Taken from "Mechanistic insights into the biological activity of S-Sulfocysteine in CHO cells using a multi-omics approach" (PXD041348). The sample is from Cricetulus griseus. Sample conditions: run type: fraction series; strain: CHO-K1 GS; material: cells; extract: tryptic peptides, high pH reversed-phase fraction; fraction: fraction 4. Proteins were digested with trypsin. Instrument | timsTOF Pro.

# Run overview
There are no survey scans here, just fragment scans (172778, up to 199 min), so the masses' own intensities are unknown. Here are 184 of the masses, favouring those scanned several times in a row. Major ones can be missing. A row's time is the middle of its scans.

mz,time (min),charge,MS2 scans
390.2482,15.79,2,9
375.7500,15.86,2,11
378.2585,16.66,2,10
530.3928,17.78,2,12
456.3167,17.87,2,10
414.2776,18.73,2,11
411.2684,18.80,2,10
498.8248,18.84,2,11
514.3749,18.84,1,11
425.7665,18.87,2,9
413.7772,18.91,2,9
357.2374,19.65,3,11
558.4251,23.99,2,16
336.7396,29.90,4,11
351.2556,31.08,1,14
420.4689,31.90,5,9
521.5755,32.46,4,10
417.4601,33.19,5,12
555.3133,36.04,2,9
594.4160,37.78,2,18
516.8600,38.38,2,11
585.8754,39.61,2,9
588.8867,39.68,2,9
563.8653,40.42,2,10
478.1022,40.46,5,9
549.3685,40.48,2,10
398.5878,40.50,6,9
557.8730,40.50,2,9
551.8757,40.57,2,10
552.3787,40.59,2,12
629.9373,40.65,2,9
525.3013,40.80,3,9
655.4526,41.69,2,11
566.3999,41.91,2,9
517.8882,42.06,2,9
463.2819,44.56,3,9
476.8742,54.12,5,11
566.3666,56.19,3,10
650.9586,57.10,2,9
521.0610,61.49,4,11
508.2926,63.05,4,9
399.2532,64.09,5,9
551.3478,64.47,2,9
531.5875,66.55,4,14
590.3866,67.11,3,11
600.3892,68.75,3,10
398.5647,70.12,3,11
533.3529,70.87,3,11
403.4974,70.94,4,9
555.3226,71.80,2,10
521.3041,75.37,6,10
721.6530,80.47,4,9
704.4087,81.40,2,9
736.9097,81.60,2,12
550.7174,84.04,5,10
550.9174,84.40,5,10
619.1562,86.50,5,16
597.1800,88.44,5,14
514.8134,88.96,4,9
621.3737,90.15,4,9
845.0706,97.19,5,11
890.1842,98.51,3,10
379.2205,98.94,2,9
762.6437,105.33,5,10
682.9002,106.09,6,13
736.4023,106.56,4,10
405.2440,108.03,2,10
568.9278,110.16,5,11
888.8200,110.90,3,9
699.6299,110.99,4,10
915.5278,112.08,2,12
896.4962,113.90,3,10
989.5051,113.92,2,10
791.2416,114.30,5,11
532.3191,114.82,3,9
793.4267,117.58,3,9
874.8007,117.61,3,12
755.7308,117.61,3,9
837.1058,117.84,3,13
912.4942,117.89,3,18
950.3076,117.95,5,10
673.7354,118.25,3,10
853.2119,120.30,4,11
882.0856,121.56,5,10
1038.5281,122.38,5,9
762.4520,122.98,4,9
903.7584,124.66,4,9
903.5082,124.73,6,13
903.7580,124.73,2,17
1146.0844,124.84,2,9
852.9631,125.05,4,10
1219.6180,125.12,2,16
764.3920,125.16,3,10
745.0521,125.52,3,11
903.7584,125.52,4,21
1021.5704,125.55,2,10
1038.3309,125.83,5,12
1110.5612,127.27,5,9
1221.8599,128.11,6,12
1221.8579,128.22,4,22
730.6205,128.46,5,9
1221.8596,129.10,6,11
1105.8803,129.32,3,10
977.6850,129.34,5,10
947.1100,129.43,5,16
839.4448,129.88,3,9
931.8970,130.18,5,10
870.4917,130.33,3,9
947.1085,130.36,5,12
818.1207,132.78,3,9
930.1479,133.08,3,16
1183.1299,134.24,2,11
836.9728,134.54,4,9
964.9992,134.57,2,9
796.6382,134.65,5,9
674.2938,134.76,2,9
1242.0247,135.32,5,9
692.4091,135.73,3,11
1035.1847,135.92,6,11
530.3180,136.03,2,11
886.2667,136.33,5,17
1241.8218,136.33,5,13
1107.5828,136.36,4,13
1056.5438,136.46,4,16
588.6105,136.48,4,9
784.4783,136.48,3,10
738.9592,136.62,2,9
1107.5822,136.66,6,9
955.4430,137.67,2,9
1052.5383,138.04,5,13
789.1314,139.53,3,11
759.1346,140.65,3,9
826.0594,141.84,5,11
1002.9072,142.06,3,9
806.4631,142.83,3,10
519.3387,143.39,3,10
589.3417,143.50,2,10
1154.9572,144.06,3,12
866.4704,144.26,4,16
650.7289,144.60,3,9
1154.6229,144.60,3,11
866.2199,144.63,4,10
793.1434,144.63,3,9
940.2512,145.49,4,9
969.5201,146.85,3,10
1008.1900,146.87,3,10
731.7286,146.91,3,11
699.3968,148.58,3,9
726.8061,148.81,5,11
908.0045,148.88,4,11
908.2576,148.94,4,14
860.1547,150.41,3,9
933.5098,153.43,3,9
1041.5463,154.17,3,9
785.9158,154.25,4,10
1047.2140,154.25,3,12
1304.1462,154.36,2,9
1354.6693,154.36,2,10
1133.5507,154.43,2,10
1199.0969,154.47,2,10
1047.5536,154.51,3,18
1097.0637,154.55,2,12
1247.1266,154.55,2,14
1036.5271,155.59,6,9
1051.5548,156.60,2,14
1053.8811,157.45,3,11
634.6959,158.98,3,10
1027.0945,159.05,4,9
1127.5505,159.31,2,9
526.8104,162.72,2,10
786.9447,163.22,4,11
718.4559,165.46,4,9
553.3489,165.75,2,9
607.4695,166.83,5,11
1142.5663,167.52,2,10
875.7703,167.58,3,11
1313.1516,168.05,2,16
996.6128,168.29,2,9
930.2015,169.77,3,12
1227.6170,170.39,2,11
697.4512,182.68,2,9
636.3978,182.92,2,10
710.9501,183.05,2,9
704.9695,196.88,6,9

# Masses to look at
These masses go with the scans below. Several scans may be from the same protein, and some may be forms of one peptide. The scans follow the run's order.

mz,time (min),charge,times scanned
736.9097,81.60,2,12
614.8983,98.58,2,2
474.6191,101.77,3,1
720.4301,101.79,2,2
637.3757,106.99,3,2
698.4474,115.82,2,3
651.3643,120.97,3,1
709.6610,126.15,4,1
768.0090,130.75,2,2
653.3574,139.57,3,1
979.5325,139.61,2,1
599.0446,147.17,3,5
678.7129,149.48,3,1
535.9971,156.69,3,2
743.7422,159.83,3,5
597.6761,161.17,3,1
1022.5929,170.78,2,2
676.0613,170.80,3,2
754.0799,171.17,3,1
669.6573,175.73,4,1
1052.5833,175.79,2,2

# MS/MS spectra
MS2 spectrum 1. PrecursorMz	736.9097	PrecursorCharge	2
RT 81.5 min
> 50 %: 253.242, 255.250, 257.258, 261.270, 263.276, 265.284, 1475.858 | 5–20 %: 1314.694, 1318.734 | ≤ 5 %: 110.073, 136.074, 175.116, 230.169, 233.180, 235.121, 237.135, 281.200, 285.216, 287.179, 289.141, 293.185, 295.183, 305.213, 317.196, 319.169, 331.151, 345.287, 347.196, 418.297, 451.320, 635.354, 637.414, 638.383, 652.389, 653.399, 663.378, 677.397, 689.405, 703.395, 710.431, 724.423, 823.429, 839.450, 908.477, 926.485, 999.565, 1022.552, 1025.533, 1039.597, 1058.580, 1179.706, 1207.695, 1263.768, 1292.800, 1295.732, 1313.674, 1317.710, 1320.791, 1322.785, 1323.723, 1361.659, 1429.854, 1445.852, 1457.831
Leading candidate: unidentified

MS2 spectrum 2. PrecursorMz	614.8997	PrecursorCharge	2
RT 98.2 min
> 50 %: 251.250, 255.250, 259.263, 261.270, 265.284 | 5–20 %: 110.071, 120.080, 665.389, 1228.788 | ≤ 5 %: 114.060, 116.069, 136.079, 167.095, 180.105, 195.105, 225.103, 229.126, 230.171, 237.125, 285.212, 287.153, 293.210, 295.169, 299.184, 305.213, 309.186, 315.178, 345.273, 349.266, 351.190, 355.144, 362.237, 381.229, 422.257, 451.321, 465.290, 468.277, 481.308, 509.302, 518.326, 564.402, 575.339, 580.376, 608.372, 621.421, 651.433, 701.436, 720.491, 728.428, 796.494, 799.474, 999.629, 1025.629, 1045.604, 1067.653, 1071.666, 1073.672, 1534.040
Leading candidate: (ac)-RRPGRLK(tmtpro)
Confidence: 35%
Competing matches: none found
Protein: Kallikrein related-peptidase 11 (LOC100756472, A0A8C2MT52), if the peptide is right
Matched peaks: whole tag 305.21 | b6-NH3 2+ 381.23 | y1 451.32 | b4 509.30 | y2 564.40 | b5 665.39 | y3 720.49 | p 1228.79

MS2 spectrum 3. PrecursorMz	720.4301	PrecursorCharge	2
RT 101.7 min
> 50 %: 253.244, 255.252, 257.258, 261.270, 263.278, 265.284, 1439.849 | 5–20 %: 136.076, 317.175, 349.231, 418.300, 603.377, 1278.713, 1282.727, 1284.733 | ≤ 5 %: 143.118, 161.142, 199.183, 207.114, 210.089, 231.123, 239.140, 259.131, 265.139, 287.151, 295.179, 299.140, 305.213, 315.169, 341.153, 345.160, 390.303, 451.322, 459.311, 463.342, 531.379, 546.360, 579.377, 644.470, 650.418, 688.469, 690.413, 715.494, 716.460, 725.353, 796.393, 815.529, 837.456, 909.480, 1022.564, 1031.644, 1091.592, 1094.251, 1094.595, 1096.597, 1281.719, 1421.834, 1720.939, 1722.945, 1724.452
Leading candidate: (tmtpro)-LIIAGTSAYAR
Confidence: 90%
Competing matches: none found
Protein: Serine hydroxymethyltransferase (Shmt2, G3HW36)
Matched peaks: immonium Y 136.08 | whole tag 305.21 | a1 390.30 | b1 418.30 | b2 531.38 | b3 644.47 | b4 715.49 | y7 725.35 | y8 796.39 | y9 909.48 | y10 1022.56 | b8 1031.64 | p 1439.85

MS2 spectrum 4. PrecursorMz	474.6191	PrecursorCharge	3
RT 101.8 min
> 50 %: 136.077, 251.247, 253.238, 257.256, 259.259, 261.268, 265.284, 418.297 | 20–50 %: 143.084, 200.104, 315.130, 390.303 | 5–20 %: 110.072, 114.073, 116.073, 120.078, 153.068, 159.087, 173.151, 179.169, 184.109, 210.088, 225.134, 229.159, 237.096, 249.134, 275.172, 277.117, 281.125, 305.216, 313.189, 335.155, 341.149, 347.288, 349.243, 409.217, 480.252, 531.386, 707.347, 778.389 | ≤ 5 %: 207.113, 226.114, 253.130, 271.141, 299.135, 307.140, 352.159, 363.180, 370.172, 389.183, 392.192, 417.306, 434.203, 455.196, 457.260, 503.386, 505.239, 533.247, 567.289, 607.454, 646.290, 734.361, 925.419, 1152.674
Relative to scan 3, the neutral mass is about 18.01 Da lighter. The peaks in common include that scan's b1 and b2. Moved by the same mass: scan 3's y7 to 707.35, y8 to 778.39.
Leading candidate: (tmtpro)-LIIAGT(-h2o)SAYAR
Confidence: 70%
Competing matches: none found
Protein: Serine hydroxymethyltransferase (Shmt2, G3HW36), if the peptide is right
Matched peaks: immonium Y 136.08 | whole tag 305.22 | a1 390.30 | y3-NH3 392.19 | y3 409.22 | b1 418.30 | y4 480.25 | a2 503.39 | b2 531.39 | y5 567.29 | y7 707.35 | y8 778.39

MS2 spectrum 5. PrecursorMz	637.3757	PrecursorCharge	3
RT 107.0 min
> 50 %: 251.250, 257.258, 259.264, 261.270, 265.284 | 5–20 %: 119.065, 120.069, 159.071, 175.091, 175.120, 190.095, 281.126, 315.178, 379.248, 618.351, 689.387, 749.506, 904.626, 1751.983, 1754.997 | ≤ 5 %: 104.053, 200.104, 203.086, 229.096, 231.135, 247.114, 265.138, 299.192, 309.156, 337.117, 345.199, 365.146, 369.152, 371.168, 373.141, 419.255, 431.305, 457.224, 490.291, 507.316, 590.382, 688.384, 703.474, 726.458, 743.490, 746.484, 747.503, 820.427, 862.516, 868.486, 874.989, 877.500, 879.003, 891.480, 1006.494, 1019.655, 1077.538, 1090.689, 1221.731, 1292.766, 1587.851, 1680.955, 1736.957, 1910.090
Leading candidate: (tmtpro)-NAQAMADALLK(tmtpro)R
Confidence: 90%
Competing matches: none found
Protein: Serine hydroxymethyltransferase (Shmt2, G3HW36)
Matched peaks: immonium M 104.05 | y1 175.12 | b1 419.26 | b2 490.29 | b3 618.35 | b4 689.39 | y3-NH3 703.47 | b5 820.43 | b6 891.48 | y5 904.63 | b7 1006.49 | y6 1019.66 | b8 1077.54 | y7 1090.69 | y8 1221.73 | y9 1292.77

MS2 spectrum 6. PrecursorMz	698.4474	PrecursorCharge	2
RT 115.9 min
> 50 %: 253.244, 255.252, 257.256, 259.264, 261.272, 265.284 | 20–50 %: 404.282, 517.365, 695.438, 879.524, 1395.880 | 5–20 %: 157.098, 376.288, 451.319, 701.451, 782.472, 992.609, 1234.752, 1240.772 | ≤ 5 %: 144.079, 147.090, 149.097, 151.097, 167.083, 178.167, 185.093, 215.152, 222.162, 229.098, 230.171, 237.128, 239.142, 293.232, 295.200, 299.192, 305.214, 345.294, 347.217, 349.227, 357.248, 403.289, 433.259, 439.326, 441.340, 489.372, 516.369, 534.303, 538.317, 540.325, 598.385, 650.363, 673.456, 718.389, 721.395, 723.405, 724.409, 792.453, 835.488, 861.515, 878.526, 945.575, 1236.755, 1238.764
Leading candidate: (tmtpro)-VIPSPFK(tmtpro)
Confidence: 90%
Competing matches: none found
Protein: Serine hydroxymethyltransferase (Shmt2, G3HW36)
Matched peaks: whole tag 305.21 | a1 376.29 | b1 404.28 | y1 451.32 | a2 489.37 | b2 517.37 | y2 598.39 | a4 673.46 | y3 695.44 | b4 701.45 | y4 782.47 | y5-H2O 861.52 | y5 879.52 | b6 945.58 | y6 992.61 | p 1395.88

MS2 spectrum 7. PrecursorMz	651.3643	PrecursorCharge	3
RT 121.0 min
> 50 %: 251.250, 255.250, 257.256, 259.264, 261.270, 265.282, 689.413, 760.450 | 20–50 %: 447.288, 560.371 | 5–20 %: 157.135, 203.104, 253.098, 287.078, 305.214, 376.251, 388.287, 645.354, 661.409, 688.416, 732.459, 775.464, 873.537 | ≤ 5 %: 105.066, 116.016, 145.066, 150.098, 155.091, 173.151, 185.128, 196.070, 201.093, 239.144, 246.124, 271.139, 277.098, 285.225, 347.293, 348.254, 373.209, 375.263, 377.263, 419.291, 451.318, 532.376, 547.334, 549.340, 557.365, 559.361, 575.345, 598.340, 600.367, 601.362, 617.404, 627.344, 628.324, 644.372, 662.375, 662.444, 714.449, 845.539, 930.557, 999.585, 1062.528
Leading candidate: (tmtpro)-AALEALGSC(cam)LN(-nh3)NK(tmtpro)
Confidence: 35%
Competing matches: (tmtpro)-AALEALGSC(cam)LNN(-nh3)K(tmtpro) [35%]
These differ only in where the modification sits.
Protein: Serine hydroxymethyltransferase (Shmt2, G3HW36), if the peptide is right
Matched peaks for the leading candidate: whole tag 305.21 | a1 348.25 | b1 376.25 | a2 419.29 | b2 447.29 | y1 451.32 | a3 532.38 | b3 560.37 | y3-H2O 644.37 | p-H2O 3+ 645.35 | y3 662.38 | b4 689.41 | a5 732.46 | b5 760.45 | y4 775.46 | a6 845.54 | b6 873.54 | b7 930.56 | b8-H2O 999.59 | y7-NH3 1062.53

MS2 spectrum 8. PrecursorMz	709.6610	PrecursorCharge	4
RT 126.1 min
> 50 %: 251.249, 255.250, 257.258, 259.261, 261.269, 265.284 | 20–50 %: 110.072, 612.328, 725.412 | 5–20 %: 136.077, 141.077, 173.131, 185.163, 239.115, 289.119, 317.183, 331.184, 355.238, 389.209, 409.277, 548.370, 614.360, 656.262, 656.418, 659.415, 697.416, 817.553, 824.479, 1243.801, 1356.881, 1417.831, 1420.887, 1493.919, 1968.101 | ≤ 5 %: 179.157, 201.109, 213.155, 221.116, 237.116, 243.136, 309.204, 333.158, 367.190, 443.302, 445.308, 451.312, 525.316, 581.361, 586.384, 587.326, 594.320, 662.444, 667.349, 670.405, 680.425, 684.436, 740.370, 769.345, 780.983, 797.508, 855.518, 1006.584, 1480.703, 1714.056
Leading candidate: (tmtpro)-GYSLVSGGTDTHLVLVDLRPK(tmtpro)
Confidence: 99%
Competing matches: none found
Protein: Serine hydroxymethyltransferase (Shmt2, G3HW36)
Matched peaks: immonium H 110.07 | immonium Y 136.08 | y4 2+ 409.28 | y2 548.37 | b3-H2O 594.32 | b3 612.33 | a4 697.42 | b4 725.41 | b12 2+ 740.37 | y4 817.55 | b5 824.48 | y12 2+ 855.52 | y8 1243.80 | y9 1356.88

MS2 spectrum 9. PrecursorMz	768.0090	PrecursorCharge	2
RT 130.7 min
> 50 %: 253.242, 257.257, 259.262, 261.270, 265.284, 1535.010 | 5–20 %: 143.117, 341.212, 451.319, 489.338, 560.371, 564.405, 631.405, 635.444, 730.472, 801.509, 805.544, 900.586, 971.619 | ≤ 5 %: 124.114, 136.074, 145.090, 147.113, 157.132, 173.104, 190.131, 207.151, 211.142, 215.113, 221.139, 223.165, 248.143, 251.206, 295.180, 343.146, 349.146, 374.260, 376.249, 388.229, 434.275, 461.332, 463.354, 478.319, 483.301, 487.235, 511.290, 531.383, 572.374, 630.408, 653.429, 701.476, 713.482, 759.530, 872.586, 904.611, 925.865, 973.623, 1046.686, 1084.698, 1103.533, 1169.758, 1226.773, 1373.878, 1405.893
Leading candidate: (tmtpro)-AIAAVAVALK(tmtpro)
Confidence: 99%
Competing matches: none found
Protein: Serine hydroxymethyltransferase (Shmt2, G3HW36)
Matched peaks: b1 376.25 | y1 451.32 | a2 461.33 | b2 489.34 | b3 560.37 | y2 564.41 | b4 631.41 | y3 635.44 | b5 730.47 | b6 801.51 | y5 805.54 | a7 872.59 | b7 900.59 | y6 904.61 | b8 971.62 | y8 1046.69 | b9 1084.70 | p 1535.01

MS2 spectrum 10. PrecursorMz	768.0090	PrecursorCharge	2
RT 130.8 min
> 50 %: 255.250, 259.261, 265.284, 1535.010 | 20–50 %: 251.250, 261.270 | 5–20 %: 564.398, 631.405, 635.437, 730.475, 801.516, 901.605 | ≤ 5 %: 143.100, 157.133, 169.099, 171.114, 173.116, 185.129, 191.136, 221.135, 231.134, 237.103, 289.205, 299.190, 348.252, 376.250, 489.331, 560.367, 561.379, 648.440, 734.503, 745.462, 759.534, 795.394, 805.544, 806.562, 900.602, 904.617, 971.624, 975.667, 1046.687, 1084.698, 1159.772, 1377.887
Same precursor as scan 9 and at about the same time. Shared peaks include that scan's b6, b8, b9, y2, y3, y5, y6 and y8.
Leading candidate: (tmtpro)-AIAAVAVALK(tmtpro)
Confidence: 99%
Competing matches: none found
Protein: Serine hydroxymethyltransferase (Shmt2, G3HW36)
Matched peaks: a1 348.25 | b1 376.25 | b2 489.33 | b3 560.37 | y2 564.40 | b4 631.41 | y3 635.44 | b5 730.48 | y4 734.50 | b6 801.52 | y5 805.54 | y6 904.62 | b8 971.62 | y7 975.67 | y8 1046.69 | b9 1084.70 | y9 1159.77 | p 1535.01

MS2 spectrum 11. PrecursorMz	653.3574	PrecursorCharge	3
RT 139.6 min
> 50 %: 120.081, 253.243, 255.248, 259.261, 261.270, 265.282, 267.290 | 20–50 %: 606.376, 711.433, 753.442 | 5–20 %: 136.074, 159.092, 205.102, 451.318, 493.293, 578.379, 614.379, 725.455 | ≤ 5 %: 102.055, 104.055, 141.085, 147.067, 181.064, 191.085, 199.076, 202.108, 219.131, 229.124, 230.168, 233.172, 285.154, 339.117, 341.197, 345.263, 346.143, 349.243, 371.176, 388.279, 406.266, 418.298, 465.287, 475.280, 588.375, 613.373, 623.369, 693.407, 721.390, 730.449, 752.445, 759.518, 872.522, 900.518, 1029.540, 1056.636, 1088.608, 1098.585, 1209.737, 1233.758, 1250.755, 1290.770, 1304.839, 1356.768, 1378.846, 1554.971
Leading candidate: (tmtpro)-TSIFFESMPYK(tmtpro)
Confidence: 99%
Competing matches: none found
Protein: Serine hydroxymethyltransferase (Shmt2, G3HW36)
Matched peaks: immonium E 102.06 | immonium M 104.06 | immonium F 120.08 | immonium Y 136.07 | b1 406.27 | y1 451.32 | b2-H2O 475.28 | b2 493.29 | a3 578.38 | b3 606.38 | y2 614.38 | y3 711.43 | b4 753.44 | a5 872.52 | b5 900.52 | b6 1029.54 | b7-H2O 1098.59

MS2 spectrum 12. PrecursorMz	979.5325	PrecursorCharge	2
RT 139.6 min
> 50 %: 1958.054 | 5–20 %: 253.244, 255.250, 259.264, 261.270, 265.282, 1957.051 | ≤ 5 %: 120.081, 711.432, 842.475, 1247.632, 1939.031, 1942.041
Leading candidate: (tmtpro)-TSIFFESMPYK(tmtpro)
Confidence: 60%
Competing matches: none found
Protein: Serine hydroxymethyltransferase (Shmt2, G3HW36), if the peptide is right
Matched peaks: immonium F 120.08 | y3 711.43 | y4 842.48 | b8 1247.63 | p 1958.05

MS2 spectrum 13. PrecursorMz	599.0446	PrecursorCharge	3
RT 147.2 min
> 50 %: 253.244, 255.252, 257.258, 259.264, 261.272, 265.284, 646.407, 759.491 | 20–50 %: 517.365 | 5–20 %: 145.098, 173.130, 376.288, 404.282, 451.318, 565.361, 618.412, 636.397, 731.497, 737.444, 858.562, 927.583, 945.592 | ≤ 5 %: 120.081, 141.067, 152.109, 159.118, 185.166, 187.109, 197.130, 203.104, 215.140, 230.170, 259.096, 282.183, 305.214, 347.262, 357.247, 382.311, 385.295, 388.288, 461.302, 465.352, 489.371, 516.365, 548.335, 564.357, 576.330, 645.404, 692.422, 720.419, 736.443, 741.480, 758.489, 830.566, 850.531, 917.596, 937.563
Leading candidate: (tmtpro)-VLELVSITANK(tmtpro)
Confidence: 99%
Competing matches: none found
Protein: Serine hydroxymethyltransferase (Shmt2, G3HW36)
Matched peaks: int VS 187.11 | int IT 215.14 | whole tag 305.21 | a1 376.29 | b1 404.28 | y1 451.32 | a2 489.37 | b2 517.37 | y2-NH3 548.34 | y2 565.36 | a3 618.41 | y3 636.40 | b3 646.41 | y4-NH3 720.42 | a4 731.50 | y4 737.44 | b4-H2O 741.48 | b4 759.49 | a5 830.57 | y5 850.53 | b5 858.56 | a6 917.60 | b6-H2O 927.58 | y6 937.56 | b6 945.59

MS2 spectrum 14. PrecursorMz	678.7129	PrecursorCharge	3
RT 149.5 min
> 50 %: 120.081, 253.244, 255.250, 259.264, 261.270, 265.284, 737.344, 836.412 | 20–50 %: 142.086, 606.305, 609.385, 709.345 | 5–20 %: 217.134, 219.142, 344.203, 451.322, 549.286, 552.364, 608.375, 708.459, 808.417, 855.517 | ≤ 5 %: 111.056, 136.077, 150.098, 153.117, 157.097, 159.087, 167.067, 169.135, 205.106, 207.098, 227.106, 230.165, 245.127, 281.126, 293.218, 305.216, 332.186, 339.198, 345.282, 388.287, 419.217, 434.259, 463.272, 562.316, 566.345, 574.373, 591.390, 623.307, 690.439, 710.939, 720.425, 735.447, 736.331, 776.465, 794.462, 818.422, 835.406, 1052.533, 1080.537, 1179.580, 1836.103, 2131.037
Leading candidate: (tmtpro)-EDGMVPFVFVGTK(tmtpro)
Confidence: 99%
Competing matches: none found
Protein: RNA-binding protein FXR1 (FXR1, O70523)
Matched peaks: immonium F 120.08 | whole tag 305.22 | b1 434.26 | y1 451.32 | b2 549.29 | y2 552.36 | y3-H2O 591.39 | b3 606.31 | y3 609.39 | y4-H2O 690.44 | y4 708.46 | b4 737.34 | a5 808.42 | b5 836.41 | y5 855.52 | a7 1052.53 | b7 1080.54

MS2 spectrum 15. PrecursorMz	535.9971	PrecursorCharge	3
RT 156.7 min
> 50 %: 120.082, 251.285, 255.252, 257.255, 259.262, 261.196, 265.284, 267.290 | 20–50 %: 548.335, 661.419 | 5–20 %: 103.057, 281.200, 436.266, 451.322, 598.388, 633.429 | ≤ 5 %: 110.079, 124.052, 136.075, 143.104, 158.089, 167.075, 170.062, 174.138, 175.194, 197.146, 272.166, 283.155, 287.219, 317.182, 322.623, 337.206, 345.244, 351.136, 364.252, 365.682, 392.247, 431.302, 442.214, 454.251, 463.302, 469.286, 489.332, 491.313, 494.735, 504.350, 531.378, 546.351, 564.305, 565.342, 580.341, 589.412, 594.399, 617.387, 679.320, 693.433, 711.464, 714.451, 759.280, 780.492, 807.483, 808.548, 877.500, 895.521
Leading candidate: (tmtpro)-SVGIFSIFK(tmtpro)
Confidence: 99%
Competing matches: none found
Protein: Maestro heat-like repeat-containing protein family member 1 isoform X7 (Mroh1, A0A9J7GRV2)
Matched peaks: immonium F 120.08 | a1 364.25 | b1 392.25 | y1 451.32 | b2 491.31 | b3 548.34 | y2 598.39 | a4 633.43 | b4 661.42 | y3 711.46 | y4-H2O 780.49 | b6-H2O 877.50 | b6 895.52

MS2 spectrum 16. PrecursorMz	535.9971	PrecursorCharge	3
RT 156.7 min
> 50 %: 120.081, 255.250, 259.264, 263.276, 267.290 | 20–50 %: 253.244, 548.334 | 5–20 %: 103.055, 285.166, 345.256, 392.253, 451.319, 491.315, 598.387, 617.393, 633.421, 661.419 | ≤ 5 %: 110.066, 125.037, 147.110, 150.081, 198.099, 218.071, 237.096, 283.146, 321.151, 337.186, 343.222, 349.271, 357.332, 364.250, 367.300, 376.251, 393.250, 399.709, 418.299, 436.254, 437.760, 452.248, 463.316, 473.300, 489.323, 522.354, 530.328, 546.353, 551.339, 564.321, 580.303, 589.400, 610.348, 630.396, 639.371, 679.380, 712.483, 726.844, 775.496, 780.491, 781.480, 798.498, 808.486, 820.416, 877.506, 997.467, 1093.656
The same precursor as scan 15 and at about the same time. The peaks in common include that scan's b2, b3, b4, y1 and y2.
Leading candidate: (tmtpro)-SVGIFSIFK(tmtpro)
Confidence: 99%
Competing matches: none found
Protein: Maestro heat-like repeat-containing protein family member 1 isoform X7 (Mroh1, A0A9J7GRV2)
Matched peaks: immonium F 120.08 | a1 364.25 | y1 451.32 | a2 463.32 | b2-H2O 473.30 | b2 491.32 | p-NH3 3+ 530.33 | b3 548.33 | y2 598.39 | a4 633.42 | b4 661.42 | y4-H2O 780.49 | y4-NH3 781.48 | y4 798.50 | b5 808.49 | b6-H2O 877.51

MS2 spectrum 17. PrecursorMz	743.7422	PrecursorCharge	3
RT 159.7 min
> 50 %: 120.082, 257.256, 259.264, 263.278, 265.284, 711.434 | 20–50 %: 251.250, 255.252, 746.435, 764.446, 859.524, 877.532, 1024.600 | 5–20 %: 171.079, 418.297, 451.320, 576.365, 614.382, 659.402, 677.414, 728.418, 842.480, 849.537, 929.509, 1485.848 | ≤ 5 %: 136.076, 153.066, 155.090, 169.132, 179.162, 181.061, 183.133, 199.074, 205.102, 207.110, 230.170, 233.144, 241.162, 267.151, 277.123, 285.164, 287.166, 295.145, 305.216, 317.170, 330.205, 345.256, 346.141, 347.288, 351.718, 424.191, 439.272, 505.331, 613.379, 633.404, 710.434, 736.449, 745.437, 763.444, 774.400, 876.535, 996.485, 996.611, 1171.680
Against scan 11, the neutral mass is about 271.15 Da heavier. Recurring here: that scan's y1, y2 and y3. Shifted by that mass: scan 11's b1 to 677.41 (b4 here), b2 to 764.45 (b5 here), b3 to 877.53 (b6 here), b4 to 1024.60 (b7 here), b5 to 1171.68 (b8 here).
Leading candidate: (tmtpro)-ISATSIFFESMPYK(tmtpro)
Confidence: 99%
Competing matches: none found
Protein: Serine hydroxymethyltransferase (Shmt2, G3HW36)
Matched peaks: immonium F 120.08 | immonium Y 136.08 | int FF-CO 267.15 | int FF 295.15 | whole tag 305.22 | b1 418.30 | y1 451.32 | b2 505.33 | b3 576.37 | y2 614.38 | b4-H2O 659.40 | b4 677.41 | y3 711.43 | a5 736.45 | b5-H2O 746.44 | b5 764.45 | y4 842.48 | a6 849.54 | b6-H2O 859.52 | b6 877.53 | y5 929.51 | a7 996.61 | b7 1024.60 | b8 1171.68

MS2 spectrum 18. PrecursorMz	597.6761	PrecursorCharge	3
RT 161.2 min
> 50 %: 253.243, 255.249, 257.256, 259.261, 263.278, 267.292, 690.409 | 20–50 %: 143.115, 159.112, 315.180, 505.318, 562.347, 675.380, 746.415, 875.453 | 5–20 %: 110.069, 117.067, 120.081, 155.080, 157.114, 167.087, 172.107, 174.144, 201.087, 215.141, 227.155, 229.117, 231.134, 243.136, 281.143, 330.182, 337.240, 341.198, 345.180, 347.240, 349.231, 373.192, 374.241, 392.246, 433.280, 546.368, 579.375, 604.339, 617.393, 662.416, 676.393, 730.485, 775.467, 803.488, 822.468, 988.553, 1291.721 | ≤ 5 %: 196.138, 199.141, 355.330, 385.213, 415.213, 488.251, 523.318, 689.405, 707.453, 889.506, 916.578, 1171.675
Leading candidate: (tmtpro)-SLGQILEAAVSVGSR
Confidence: 90%
Competing matches: none found
Protein: Maestro heat-like repeat-containing protein family member 1 isoform X7 (Mroh1, A0A9J7GRV2)
Matched peaks: b1 392.25 | y5-NH3 488.25 | b3 562.35 | y6 604.34 | a4 662.42 | y7 675.38 | b4 690.41 | y8 746.42 | b5 803.49 | y9 875.45 | b6 916.58 | y10 988.55

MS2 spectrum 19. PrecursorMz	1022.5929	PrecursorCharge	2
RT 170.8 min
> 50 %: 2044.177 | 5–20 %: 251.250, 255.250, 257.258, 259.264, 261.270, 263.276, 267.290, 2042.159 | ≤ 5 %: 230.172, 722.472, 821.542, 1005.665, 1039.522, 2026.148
Leading candidate: (tmtpro)-C(cam)ANLFEALVGTLK(tmtpro)
Confidence: 90%
Competing matches: none found
Protein: Costars family protein ABRACL (I79_001970, G3GW53)
Matched peaks: y4 722.47 | y5 821.54 | y7 1005.67 | b6 1039.52 | p 2044.18

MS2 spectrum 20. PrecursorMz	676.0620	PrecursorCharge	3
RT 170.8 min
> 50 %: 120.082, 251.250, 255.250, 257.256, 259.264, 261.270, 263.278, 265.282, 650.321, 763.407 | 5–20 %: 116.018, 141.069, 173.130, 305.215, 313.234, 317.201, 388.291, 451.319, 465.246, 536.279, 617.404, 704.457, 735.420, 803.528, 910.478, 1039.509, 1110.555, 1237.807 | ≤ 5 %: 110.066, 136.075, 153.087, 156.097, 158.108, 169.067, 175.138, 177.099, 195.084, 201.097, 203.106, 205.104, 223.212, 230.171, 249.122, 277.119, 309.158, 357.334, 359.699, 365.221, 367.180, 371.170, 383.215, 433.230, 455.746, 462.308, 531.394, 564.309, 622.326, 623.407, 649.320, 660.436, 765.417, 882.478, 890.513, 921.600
Compared with scan 19, the neutral mass is about 18.01 Da lighter. The peaks in common include scan 19's b6. Shifted by that mass: that scan's y4 to 704.46, y5 to 803.53.
Leading candidate: (tmtpro)-C(cam)ANLFEALVGT(-h2o)LK(tmtpro)
Confidence: 85%
Competing matches: none found
Protein: Costars family protein ABRACL (I79_001970, G3GW53)
Matched peaks: immonium F 120.08 | whole tag 305.22 | y1 451.32 | b1 465.25 | b2 536.28 | a3 622.33 | b3 650.32 | y4 704.46 | b4 763.41 | y5 803.53 | a5 882.48 | b5 910.48 | b6 1039.51 | b7 1110.56

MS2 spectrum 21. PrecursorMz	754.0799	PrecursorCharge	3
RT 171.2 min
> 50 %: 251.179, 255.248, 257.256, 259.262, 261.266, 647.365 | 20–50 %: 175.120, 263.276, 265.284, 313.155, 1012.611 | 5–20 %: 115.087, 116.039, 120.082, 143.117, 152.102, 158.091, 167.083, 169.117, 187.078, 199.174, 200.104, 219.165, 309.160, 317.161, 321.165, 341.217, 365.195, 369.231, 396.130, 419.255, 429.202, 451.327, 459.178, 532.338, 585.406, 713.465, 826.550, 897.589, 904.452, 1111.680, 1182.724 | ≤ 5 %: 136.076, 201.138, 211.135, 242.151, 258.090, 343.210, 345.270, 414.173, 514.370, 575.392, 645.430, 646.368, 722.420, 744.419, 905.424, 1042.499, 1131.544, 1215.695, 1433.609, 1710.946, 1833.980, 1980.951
Leading candidate: (tmtpro)-NLDPC(cam)SSAVDALQALLLR
Confidence: 99%
Competing matches: none found
Protein: Maestro heat-like repeat-containing protein family member 1 isoform X7 (Mroh1, A0A9J7GRV2)
Matched peaks: y1-NH3 158.09 | y1 175.12 | b1 419.26 | y4 514.37 | b2 532.34 | y5 585.41 | b3 647.37 | y6 713.47 | b4 744.42 | y7 826.55 | y8 897.59 | b5 904.45 | y9 1012.61 | y10 1111.68 | b8-H2O 1131.54 | y11 1182.72

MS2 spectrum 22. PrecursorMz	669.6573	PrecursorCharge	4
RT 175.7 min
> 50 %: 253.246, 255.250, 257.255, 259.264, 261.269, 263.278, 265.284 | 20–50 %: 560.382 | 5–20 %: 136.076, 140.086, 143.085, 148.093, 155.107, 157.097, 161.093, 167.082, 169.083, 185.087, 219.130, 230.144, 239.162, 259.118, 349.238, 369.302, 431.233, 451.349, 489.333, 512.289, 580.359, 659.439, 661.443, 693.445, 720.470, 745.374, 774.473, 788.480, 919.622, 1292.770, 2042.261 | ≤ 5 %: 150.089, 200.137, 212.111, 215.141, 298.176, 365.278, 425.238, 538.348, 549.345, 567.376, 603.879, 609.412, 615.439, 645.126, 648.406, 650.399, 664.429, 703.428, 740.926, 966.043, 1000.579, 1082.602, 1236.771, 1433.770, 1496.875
Leading candidate: (tmtpro)-ALAVEPSLTTQVLELLLEK(tmtpro)
Confidence: 90%
Competing matches: none found
Protein: Maestro heat-like repeat-containing protein family member 1 isoform X7 (Mroh1, A0A9J7GRV2)
Matched peaks: b2 489.33 | y2 580.36 | b4 659.44 | y3 693.45 | b5 788.48 | y5 919.62 | y15-NH3 2+ 1000.58 | b12-H2O 1496.88

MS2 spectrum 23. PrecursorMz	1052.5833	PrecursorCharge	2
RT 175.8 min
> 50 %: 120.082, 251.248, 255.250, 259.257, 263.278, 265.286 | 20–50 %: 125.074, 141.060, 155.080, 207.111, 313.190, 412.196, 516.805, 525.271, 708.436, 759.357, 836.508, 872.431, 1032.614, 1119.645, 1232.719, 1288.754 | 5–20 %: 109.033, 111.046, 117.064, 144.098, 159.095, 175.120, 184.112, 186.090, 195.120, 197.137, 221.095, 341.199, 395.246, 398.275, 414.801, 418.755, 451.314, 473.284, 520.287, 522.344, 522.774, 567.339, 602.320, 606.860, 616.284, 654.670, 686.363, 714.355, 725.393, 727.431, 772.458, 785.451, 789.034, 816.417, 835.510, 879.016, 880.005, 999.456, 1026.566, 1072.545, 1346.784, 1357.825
Leading candidate: (ac)-AFSPWQILSPVQWAK(tmtpro)
Confidence: 99%
Competing matches: none found
Protein: Transforming, acidic coiled-coil containing protein 1 (Tacc1, A0A8C2LAP1)
Matched peaks: immonium F 120.08 | int PWQ 412.20 | y1 451.31 | y3 708.44 | int PWQILS 725.39 | b6 759.36 | y4 836.51 | b7 872.43 | y12 2+ 879.02 | y6 1032.61 | b9 1072.55 | y7 1119.65 | y8 1232.72

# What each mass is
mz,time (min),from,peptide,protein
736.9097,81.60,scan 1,not assigned,-
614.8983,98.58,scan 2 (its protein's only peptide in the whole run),(ac)-RRPGRLK(tmtpro) (only a guess),"Kallikrein related-peptidase 11 (A0A8C2MT52), if the peptide is right (rests on one peptide)"
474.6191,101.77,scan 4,(tmtpro)-LIIAGT(-h2o)SAYAR (uncertain),"Shmt2, if the peptide is right"
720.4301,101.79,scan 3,(tmtpro)-LIIAGTSAYAR,Shmt2
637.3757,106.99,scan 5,(tmtpro)-NAQAMADALLK(tmtpro)R,Shmt2
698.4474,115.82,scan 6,(tmtpro)-VIPSPFK(tmtpro),Shmt2
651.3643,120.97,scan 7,(tmtpro)-AALEALGSC(cam)LN(-nh3)NK(tmtpro) (only a guess),"Shmt2, if the peptide is right"
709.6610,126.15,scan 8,(tmtpro)-GYSLVSGGTDTHLVLVDLRPK(tmtpro),Shmt2
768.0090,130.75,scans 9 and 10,(tmtpro)-AIAAVAVALK(tmtpro),Shmt2
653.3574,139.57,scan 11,(tmtpro)-TSIFFESMPYK(tmtpro),Shmt2
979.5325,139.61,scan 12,(tmtpro)-TSIFFESMPYK(tmtpro) (uncertain),"Shmt2, if the peptide is right"
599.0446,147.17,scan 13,(tmtpro)-VLELVSITANK(tmtpro),Shmt2
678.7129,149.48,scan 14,(tmtpro)-EDGMVPFVFVGTK(tmtpro),FXR1
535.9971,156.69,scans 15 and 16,(tmtpro)-SVGIFSIFK(tmtpro),Mroh1
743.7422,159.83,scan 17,(tmtpro)-ISATSIFFESMPYK(tmtpro),Shmt2
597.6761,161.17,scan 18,(tmtpro)-SLGQILEAAVSVGSR,Mroh1
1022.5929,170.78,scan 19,(tmtpro)-C(cam)ANLFEALVGTLK(tmtpro),Costars family protein ABRACL (G3GW53)
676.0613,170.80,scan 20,(tmtpro)-C(cam)ANLFEALVGT(-h2o)LK(tmtpro),Costars family protein ABRACL (G3GW53)
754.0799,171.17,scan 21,(tmtpro)-NLDPC(cam)SSAVDALQALLLR,Mroh1
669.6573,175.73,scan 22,(tmtpro)-ALAVEPSLTTQVLELLLEK(tmtpro),Mroh1
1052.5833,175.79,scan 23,(ac)-AFSPWQILSPVQWAK(tmtpro),Tacc1

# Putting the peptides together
- Scans 3, 5, 6, 8, 9, 10, 11, 13 and 17: 8 peptides of Serine hydroxymethyltransferase (Shmt2, G3HW36). These scans cover residues 183-196, 220-230, 263-269, 331-340, 357-389 and 399-409 of its 504 residues. Scans 4, 7 and 12 may belong here too.
- Scans 15, 16, 18, 21 and 22: 4 peptides of Maestro heat-like repeat-containing protein family member 1 isoform X7 (Mroh1, A0A9J7GRV2). These scans cover residues 286-300, 717-725, 1152-1170 and 1278-1295 of its 1660 residues.